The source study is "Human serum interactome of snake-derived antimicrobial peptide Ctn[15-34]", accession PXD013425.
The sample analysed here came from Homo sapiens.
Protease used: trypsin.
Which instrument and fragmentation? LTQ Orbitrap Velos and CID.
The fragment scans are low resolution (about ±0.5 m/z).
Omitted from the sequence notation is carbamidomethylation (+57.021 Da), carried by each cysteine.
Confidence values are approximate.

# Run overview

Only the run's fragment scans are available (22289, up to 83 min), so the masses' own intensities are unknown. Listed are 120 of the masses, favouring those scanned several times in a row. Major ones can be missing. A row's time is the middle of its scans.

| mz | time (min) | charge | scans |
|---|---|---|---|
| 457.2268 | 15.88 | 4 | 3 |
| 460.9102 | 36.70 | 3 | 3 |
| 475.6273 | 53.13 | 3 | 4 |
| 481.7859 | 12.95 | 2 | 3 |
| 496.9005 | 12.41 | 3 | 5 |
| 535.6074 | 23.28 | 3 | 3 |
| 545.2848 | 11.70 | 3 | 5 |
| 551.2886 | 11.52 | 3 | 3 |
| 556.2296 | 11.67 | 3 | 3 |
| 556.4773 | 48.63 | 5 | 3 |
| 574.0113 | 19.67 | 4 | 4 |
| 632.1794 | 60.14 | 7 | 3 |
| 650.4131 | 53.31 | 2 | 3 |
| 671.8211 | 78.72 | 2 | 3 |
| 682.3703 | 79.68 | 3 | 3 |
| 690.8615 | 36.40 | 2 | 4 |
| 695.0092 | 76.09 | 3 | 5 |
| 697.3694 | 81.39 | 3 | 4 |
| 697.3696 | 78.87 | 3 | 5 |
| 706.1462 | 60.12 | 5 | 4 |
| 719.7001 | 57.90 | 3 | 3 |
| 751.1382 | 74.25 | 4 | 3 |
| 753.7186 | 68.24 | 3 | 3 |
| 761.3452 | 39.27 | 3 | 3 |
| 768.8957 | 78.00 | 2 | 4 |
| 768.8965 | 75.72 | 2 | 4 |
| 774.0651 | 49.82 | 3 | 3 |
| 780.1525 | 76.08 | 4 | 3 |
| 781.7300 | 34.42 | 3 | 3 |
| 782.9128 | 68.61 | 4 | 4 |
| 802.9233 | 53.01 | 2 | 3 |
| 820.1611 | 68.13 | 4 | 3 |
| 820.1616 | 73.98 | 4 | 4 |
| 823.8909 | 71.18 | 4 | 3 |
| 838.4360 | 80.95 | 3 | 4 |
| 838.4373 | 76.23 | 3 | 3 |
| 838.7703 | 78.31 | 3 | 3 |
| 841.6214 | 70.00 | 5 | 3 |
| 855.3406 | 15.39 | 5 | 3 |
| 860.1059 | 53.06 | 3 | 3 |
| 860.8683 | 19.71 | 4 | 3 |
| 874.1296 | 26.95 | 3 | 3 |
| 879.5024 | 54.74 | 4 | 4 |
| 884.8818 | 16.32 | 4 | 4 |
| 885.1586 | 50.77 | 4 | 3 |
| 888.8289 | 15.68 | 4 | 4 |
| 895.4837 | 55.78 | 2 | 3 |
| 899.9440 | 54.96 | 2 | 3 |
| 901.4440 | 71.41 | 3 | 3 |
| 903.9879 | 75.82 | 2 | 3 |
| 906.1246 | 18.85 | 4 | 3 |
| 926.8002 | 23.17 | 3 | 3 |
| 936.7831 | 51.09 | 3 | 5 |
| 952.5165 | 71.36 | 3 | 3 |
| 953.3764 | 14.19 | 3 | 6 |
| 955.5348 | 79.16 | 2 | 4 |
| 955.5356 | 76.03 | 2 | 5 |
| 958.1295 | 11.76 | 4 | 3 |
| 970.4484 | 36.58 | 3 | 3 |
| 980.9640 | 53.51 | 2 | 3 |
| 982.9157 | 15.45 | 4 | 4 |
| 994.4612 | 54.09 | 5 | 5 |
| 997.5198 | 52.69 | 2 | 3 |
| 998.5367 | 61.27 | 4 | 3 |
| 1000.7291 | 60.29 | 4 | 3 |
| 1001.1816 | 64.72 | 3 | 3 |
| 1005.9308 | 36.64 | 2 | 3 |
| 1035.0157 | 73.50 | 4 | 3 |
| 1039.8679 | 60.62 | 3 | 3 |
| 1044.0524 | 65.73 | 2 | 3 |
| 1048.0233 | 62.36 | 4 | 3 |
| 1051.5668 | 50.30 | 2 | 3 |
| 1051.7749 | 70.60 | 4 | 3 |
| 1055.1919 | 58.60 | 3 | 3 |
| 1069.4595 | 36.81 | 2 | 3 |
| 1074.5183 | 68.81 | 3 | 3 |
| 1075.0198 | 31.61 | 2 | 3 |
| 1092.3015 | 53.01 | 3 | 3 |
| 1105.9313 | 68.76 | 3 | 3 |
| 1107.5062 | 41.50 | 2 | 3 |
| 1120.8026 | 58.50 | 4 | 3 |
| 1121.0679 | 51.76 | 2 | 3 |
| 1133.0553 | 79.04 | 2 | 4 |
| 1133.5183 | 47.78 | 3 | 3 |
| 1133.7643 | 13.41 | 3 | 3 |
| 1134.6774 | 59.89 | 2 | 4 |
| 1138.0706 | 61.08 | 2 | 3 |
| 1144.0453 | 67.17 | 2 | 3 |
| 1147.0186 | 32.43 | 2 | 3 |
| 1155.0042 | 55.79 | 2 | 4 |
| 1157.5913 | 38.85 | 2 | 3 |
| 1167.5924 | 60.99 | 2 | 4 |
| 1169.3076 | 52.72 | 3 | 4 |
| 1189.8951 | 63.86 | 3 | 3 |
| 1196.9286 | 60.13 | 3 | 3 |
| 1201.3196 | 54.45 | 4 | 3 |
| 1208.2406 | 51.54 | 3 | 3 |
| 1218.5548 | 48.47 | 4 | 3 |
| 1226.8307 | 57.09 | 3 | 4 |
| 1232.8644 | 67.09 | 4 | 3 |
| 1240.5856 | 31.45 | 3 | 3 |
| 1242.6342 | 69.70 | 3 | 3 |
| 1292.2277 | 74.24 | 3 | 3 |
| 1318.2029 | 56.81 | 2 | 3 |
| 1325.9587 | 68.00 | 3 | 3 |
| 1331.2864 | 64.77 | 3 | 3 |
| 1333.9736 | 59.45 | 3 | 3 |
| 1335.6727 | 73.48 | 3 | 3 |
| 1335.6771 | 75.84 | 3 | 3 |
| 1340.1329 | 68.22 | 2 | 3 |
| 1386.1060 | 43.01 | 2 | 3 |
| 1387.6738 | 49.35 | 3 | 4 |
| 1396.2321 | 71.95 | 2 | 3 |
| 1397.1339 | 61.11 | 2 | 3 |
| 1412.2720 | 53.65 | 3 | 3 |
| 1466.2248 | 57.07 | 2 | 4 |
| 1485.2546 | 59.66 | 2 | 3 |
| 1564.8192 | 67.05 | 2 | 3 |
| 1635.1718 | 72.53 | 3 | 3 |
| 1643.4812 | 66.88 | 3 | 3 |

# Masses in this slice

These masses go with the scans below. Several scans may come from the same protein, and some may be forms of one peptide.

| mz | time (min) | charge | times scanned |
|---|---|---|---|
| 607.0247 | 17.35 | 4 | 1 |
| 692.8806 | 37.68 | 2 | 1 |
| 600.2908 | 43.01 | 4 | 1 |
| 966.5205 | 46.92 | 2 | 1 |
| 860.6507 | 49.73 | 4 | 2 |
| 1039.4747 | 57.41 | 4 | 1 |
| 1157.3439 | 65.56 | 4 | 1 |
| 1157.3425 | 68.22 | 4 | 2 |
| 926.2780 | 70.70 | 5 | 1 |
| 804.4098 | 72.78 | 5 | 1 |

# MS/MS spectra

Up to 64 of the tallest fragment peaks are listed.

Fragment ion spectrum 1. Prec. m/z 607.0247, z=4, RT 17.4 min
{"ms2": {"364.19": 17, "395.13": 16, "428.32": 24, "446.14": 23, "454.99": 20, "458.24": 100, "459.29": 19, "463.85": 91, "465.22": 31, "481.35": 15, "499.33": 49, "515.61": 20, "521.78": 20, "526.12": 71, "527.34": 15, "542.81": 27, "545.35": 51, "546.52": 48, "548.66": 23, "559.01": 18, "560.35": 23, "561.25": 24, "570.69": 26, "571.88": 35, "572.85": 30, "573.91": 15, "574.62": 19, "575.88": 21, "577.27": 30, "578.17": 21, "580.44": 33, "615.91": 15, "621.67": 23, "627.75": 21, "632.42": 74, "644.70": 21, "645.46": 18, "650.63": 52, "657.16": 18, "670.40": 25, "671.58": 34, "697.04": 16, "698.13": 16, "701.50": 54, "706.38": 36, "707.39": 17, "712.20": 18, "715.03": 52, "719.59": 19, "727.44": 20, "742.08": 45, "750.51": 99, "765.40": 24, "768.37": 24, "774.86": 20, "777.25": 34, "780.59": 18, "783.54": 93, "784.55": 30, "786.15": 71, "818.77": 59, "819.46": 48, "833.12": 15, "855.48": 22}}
Peak annotations: 364.19 b8^2, 428.32 b9^2, 458.24 y4, 459.29 y4 iso1, 463.85 b10^2, 499.33 b11^2, 526.12 b5, 542.81 b12^2, 545.35 y5, 632.42 y6, 670.40 b7, 671.58 y12^2, 715.03 y13^2, 719.59 b15^2, 727.44 b8, 750.51 y14^2, 783.54 b16^2, 786.15 y15^2, 818.77 b17^2, 855.48 b9
First choice: HAETSSGGQAASSHEQAR(cit)SSPGER
Confidence: 90%
Lower-ranked matches: HAETSSGGQAASSHEQ(deam)ARSSPGER - 10%
These differ only in where the modification sits.
Protein: Filaggrin (FLG, P20930)

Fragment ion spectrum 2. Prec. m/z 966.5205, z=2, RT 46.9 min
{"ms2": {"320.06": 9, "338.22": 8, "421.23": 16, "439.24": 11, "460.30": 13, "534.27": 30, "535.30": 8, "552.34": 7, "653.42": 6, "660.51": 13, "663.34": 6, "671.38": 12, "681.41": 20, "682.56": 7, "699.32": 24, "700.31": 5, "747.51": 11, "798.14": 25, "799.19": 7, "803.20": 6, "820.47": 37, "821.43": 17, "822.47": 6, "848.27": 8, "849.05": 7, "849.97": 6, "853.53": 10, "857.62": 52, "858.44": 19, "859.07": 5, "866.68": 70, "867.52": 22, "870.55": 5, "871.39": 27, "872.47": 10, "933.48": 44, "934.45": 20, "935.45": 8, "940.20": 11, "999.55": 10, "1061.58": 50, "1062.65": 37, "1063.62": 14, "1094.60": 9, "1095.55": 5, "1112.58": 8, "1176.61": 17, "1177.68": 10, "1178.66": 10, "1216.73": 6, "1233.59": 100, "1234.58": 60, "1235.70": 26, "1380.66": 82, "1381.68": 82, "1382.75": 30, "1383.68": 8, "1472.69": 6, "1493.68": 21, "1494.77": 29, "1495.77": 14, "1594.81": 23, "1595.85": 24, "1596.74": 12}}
Peak annotations: 320.06 b3-H2O, 338.22 b3, 421.23 b4-H2O, 439.24 b4, 460.30 y4, 534.27 b5-H2O, 535.30 b5-H2O iso1, 552.34 b5, 660.51 y6, 671.38 a6, 681.41 b6-H2O, 682.56 b6-H2O iso1, 699.32 b6, 700.31 b6 iso1, 747.51 y13^2, 798.14 y14^2, 820.47 y7, 821.43 y7 iso1, 857.62 y15-H2O^2, 866.68 y15^2, 870.55 b16-H2O^2, 871.39 b8, 872.47 b8 iso1, 933.48 y8, 934.45 y8 iso1, 999.55 b9, 1061.58 y9, 1062.65 y9 iso1, 1094.60 b10-H2O, 1112.58 b10, 1176.61 y10, 1177.68 y10 iso1, 1216.73 y11-NH3, 1233.59 y11, 1234.58 y11 iso1, 1380.66 y12, 1381.68 y12 iso1, 1472.69 b13, 1493.68 y13, 1594.81 y14, 1595.85 y14 iso1
First choice: SLHTLFGDKLCTVATLR
Confidence: 99%
Protein: Albumin (ALB, P02768)

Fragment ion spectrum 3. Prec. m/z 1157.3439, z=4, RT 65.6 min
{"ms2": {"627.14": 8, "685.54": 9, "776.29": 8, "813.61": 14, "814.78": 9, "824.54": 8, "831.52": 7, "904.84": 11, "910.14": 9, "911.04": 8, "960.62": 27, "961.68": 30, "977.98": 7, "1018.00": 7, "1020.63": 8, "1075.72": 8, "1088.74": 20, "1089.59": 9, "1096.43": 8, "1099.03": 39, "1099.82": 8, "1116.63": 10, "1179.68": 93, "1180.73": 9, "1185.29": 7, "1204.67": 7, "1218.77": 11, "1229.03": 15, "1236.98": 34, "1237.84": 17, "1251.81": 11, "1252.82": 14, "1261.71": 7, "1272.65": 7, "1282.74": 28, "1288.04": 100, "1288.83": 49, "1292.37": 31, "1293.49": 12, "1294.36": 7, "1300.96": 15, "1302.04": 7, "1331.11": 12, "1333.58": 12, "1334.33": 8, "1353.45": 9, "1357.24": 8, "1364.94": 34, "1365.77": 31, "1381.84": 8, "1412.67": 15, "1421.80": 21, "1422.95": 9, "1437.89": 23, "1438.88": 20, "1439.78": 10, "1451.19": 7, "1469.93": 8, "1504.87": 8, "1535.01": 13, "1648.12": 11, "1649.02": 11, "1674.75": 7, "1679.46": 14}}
Peak annotations: 685.54 y6, 776.29 y13^2, 813.61 y7, 814.78 y7 iso1, 960.62 y8, 1075.72 b9, 1088.74 y9, 1089.59 y9 iso1, 1099.03 y27^3 or y18^2, 1204.67 b10, 1236.98 y20^2, 1251.81 y10, 1288.04 y32^3, 1300.96 y21^2, 1364.94 y22^2, 1437.89 y12, 1438.88 y12 iso1, 1535.01 y25^2, 1679.46 b28-H2O^2
First choice: VFDEFKPLVEEPQNLIKQN(deam)CELFEQLGEYKFQNALLVR
Confidence: 25%
Lower-ranked matches: VFDEFKPLVEEPQNLIKQNCELFEQLGEYKFQ(deam)NALLVR - 15%; VFDEFKPLVEEPQNLIKQ(deam)NCELFEQLGEYKFQNALLVR - 10%; VFDEFKPLVEEPQNLIKQNCELFEQ(deam)LGEYKFQNALLVR - 10%
These differ only in where the modification sits.
Protein: Albumin (ALB, P02768), if the peptide is right

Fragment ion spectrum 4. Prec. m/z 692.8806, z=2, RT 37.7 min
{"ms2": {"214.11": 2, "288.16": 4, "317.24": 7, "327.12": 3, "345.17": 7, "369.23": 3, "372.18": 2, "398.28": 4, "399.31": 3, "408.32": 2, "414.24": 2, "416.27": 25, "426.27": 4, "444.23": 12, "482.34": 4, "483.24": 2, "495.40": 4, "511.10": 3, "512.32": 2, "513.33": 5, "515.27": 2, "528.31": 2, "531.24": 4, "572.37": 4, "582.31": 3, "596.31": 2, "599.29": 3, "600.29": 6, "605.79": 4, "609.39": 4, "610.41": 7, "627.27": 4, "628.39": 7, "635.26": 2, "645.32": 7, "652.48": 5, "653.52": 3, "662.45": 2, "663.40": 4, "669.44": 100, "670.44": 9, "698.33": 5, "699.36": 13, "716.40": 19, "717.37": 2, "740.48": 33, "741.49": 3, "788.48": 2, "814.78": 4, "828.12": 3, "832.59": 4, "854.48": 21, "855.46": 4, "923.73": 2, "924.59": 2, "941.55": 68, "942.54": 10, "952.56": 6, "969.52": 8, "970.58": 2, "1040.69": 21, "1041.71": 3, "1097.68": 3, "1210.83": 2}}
Peak annotations: 214.11 b3-H2O, 288.16 y2, 317.24 a4, 327.12 b4-H2O, 345.17 b4, 398.28 y3-H2O, 416.27 y3, 426.27 b5-H2O, 444.23 b5, 513.33 b6-H2O, 515.27 y4, 531.24 b6, 572.37 y5, 627.27 b7-H2O, 628.39 b7-NH3, 645.32 b7, 652.48 y6-NH3, 669.44 y6, 670.44 y6 iso1, 698.33 b8-H2O, 699.36 b8-NH3, 716.40 b8, 717.37 b8 iso1, 740.48 y7, 741.49 y7 iso1, 854.48 y8, 855.46 y8 iso1, 924.59 y9-NH3, 941.55 y9, 942.54 y9 iso1, 952.56 b11-NH3, 969.52 b11, 970.58 b11 iso1, 1040.69 y10, 1041.71 y10 iso1, 1097.68 b12
First choice: SSGLVSNAPGVQIR
Confidence: 99%
Protein: Phosphatidylcholine-sterol acyltransferase (LCAT, P04180)

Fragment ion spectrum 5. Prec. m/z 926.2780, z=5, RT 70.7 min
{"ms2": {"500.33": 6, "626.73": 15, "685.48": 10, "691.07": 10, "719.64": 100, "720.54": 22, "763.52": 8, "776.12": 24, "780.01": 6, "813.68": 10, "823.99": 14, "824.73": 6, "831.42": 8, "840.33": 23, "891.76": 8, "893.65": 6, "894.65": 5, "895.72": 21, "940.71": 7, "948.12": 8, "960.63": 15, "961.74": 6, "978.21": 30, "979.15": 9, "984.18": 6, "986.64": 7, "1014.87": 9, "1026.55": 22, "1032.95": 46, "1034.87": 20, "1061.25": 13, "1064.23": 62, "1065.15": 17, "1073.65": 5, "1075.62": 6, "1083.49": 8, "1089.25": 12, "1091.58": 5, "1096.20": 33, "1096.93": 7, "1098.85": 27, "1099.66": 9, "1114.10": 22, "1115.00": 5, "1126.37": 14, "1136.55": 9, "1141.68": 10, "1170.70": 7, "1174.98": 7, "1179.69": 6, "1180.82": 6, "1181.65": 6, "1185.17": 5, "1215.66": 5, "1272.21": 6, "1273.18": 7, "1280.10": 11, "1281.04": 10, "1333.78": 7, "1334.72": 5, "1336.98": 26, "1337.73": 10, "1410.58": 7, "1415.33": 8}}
Peak annotations: 500.33 y4, 685.48 y6, 691.07 y11^2, 719.64 y12^2, 776.12 y13^2, 780.01 b13^2, 813.68 y7, 891.76 b22^3, 893.65 b15^2, 960.63 y8, 961.74 y8 iso1, 978.21 y16^2, 1026.55 b25^3, 1034.87 y17^2, 1064.23 b26^3, 1075.62 b9, 1141.68 y28^3, 1215.66 b20^2, 1280.10 b21^2, 1333.78 b11, 1334.72 b11 iso1, 1336.98 b22^2
First choice: VFDEFKPLVEEPQNLIKQN(deam)CELFEQLGEYKFQNALLVR with an M+1 precursor
Confidence: 50%
Lower-ranked matches: VFDEFKPLVEEPQN(deam)LIKQNCELFEQ(deam)LGEYKFQNALLVR - 10%; VFDEFKPLVEEPQNLIKQN(deam)CELFEQ(deam)LGEYKFQNALLVR - 10%
Protein: Albumin (ALB, P02768), if the peptide is right

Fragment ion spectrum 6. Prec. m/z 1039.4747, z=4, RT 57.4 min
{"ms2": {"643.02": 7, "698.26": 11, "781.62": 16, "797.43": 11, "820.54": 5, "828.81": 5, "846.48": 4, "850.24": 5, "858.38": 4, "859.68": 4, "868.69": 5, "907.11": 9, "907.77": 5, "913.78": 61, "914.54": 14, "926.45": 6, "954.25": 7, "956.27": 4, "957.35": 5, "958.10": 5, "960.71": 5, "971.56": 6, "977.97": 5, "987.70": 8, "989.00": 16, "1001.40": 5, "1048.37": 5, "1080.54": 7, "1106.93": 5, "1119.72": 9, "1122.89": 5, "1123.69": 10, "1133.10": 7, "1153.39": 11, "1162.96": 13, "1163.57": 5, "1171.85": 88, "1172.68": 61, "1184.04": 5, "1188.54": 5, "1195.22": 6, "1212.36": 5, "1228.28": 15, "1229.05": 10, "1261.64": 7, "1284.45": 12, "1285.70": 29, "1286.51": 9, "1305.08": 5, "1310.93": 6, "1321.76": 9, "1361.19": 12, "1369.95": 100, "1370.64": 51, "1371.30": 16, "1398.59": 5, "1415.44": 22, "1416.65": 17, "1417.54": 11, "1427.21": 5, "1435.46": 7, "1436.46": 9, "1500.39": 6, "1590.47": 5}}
Peak annotations: 698.26 b6, 781.62 y21^3, 797.43 b7, 907.11 b16^2, 913.78 y25^3, 926.45 b8, 987.70 y17^2, 1171.85 y21^2, 1184.04 b22^2, 1228.28 y22^2, 1285.70 b11 or y23^2, 1369.95 y25^2, 1398.59 b12-H2O, 1415.44 b26^2, 1435.46 y26^2
First choice: SHCIAEVEN(deam)DEMPADLPSLAADFVESKDVCKNYAEAK with an M+1 precursor
Confidence: 70%
Lower-ranked matches: SHCIAEVENDEMPADLPSLAADFVESKDVCKN(deam)YAEAK with an M+1 precursor - 15%
Protein: Albumin (ALB, P02768)

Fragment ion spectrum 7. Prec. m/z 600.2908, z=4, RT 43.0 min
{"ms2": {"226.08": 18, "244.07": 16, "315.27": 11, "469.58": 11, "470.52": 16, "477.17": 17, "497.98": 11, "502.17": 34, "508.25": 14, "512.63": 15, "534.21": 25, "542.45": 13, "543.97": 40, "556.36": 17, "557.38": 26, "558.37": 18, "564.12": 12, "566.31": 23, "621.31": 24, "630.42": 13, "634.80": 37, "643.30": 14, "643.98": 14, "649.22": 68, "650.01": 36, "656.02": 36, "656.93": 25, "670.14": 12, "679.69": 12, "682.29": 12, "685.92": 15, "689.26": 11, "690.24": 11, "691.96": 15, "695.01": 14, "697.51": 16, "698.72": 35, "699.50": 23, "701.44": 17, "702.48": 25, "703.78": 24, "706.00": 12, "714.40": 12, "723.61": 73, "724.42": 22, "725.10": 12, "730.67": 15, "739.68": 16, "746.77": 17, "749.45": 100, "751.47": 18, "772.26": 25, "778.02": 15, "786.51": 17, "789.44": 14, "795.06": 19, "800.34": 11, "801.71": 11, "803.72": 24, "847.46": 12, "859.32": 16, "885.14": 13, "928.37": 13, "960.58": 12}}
Peak annotations: 244.07 y2, 470.52 y4, 543.97 y10^2, 557.38 b9^2, 621.31 b10^2, 630.42 y5, 643.30 y12^2, 656.02 y17^3, 682.29 b6, 701.44 y6, 723.61 y13^2, 772.26 y7, 803.72 y14^2, 885.14 b16^2
First choice: YKAAFTE(-h2o)CCQAADKAACLLPK
Confidence: 70%
Lower-ranked matches: YKAAFT(-h2o)ECCQAADKAACLLPK - 15%
These differ only in where the modification sits.
Protein: Albumin (ALB, P02768)

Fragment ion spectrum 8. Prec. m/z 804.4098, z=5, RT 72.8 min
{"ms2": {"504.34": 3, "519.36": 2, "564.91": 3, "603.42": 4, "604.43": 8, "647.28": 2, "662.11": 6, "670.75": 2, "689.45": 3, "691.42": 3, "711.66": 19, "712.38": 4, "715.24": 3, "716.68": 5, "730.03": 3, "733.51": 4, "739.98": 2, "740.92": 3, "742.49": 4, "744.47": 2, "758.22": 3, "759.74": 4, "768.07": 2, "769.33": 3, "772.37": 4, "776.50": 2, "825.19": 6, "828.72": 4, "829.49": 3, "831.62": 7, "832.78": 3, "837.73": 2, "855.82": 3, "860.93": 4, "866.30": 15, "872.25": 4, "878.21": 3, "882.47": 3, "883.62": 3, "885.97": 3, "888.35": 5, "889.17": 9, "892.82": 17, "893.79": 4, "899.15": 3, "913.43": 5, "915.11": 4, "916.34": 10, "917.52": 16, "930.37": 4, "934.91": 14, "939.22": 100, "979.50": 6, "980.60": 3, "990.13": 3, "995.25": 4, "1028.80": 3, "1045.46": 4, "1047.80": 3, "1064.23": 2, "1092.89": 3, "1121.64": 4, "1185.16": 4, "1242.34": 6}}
Peak annotations: 504.34 y4, 711.66 y12^2, 866.30 b23^3, 939.22 y16^2
First choice: TYSVEYLDSSKLAGYLHTLVQNLVNN(deam)GYVRDETVR
Confidence: 40%
Lower-ranked matches: TYSVEYLDSSKLAGYLHTLVQNLVN(deam)NGYVRDETVR - 15%; TYSVEYLDSSKLAGYLHTLVQN(deam)LVNNGYVRDETVR - 10%; TYSVEYLDSSKLAGYLHTLVQNLVNNGYVRDETVR with an M+1 precursor - 10%
Protein: Phosphatidylcholine-sterol acyltransferase (LCAT, P04180), if the peptide is right

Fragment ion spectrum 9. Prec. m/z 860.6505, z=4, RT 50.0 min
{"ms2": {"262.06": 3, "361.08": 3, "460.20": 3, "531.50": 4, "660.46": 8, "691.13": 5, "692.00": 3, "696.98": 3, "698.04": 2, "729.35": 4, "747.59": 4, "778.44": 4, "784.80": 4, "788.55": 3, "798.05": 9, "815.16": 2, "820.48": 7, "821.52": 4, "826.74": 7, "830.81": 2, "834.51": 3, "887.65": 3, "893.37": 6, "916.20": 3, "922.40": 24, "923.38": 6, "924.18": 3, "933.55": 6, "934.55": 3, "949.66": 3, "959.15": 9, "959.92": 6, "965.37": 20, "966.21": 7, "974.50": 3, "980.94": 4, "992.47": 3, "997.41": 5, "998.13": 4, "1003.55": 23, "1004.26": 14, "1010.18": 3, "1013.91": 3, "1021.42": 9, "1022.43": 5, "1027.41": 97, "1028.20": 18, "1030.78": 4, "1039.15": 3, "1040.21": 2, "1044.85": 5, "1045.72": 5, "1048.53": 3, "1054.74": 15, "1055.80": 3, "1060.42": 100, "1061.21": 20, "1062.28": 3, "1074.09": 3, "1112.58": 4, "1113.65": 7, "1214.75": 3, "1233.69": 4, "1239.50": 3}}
Against scan 2, this peptide measures about 1507.55 Da heavier. Recurring here: scan 2's y4, y6, y7, y8, y11 and y14^2.
Peak annotations: 262.06 b2, 361.08 b3, 460.20 y4, 660.46 y6, 798.05 y14^2, 820.48 y7, 821.52 y7 iso1, 834.51 b8, 922.40 y24^3, 933.55 y8, 934.55 y8 iso1, 1003.55 y26^3, 1021.42 b18-H2O^2 or y27-H2O^3, 1027.41 y27^3, 1060.42 y28^3 or b10-NH3, 1233.69 y11
First choice: TCVADESAENCDKS(fo)LHTLFGDKLCTVATLR
Confidence: 55%
Lower-ranked matches: TCVADES(fo)AENCDKSLHTLFGDKLCTVATLR - 20%; TCVADESAENCDK(fo)SLHTLFGDKLCTVATLR - 5%; TCVADESAENCDKSLHT(fo)LFGDKLCTVATLR - 5%
These differ only in where the modification sits.
Protein: Albumin (ALB, P02768)

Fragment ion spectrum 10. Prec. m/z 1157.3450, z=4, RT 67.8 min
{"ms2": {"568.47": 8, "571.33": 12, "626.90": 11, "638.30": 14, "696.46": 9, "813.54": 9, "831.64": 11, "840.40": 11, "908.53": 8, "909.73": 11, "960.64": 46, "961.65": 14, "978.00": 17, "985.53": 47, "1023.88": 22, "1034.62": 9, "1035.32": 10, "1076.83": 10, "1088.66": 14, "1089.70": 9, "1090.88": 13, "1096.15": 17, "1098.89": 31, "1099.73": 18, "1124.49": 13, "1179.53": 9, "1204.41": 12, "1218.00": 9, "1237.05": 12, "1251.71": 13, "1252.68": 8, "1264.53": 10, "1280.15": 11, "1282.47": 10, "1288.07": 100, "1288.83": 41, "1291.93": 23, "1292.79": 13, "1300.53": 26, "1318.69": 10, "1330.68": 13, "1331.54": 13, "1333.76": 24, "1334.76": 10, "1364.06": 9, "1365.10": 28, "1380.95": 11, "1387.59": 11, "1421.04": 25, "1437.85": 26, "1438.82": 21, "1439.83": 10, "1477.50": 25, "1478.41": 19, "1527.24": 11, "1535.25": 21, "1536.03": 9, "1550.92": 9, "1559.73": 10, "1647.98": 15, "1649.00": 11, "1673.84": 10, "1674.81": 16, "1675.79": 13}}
Peak annotations: 571.33 y5, 638.30 b5, 813.54 y7, 960.64 y8, 961.65 y8 iso1, 985.53 y24^3, 1023.88 y25^3, 1034.62 y17^2, 1088.66 y9, 1089.70 y9 iso1, 1098.89 y27^3, 1251.71 y10, 1252.68 y10 iso1, 1280.15 b21^2, 1288.07 y32^3, 1300.53 y21^2, 1330.68 y33^3, 1333.76 b11, 1334.76 b11 iso1, 1380.95 y11, 1421.04 y23^2, 1437.85 y12, 1438.82 y12 iso1, 1477.50 y24^2, 1550.92 y13, 1673.84 b14
First choice: VFDEFKPLVEEPQN(deam)LIKQNCELFEQLGEYKFQNALLVR
Confidence: 35%
Lower-ranked matches: VFDEFKPLVEEPQNLIKQN(deam)CELFEQLGEYKFQNALLVR - 25%; VFDEFKPLVEEPQ(deam)NLIKQNCELFEQLGEYKFQNALLVR - 20%; VFDEFKPLVEEPQNLIKQ(deam)NCELFEQLGEYKFQNALLVR - 10%
These differ only in where the modification sits.
Protein: Albumin (ALB, P02768)

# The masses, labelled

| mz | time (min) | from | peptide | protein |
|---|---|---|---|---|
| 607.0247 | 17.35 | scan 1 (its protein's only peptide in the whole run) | HAETSSGGQAASSHEQAR(cit)SSPGER (site uncertain) | FLG (rests on one peptide) |
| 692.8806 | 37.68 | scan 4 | SSGLVSNAPGVQIR | LCAT |
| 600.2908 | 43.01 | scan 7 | YKAAFTE(-h2o)CCQAADKAACLLPK (site uncertain) | ALB |
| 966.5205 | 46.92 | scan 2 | SLHTLFGDKLCTVATLR | ALB |
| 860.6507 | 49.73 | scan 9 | TCVADESAENCDKS(fo)LHTLFGDKLCTVATLR (site uncertain) | ALB |
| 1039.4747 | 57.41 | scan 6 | SHCIAEVEN(deam)DEMPADLPSLAADFVESKDVCKNYAEAK with an M+1 precursor (uncertain) | ALB |
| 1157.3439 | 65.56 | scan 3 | VFDEFKPLVEEPQNLIKQN(deam)CELFEQLGEYKFQNALLVR (only a guess) | ALB, if the peptide is right |
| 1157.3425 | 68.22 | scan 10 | VFDEFKPLVEEPQN(deam)LIKQNCELFEQLGEYKFQNALLVR (site uncertain) | ALB |
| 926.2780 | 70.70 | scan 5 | VFDEFKPLVEEPQNLIKQN(deam)CELFEQLGEYKFQNALLVR with an M+1 precursor (uncertain) | ALB, if the peptide is right |
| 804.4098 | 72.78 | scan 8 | TYSVEYLDSSKLAGYLHTLVQNLVNN(deam)GYVRDETVR (only a guess) | LCAT, if the peptide is right |

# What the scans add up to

- Scans 2, 6, 7, 9 and 10: 5 peptides of Albumin (ALB, P02768). These scans cover residues 76-105, 185-205, 311-347 and 397-434 of its 609 residues. Scans 3 and 5 may belong here too.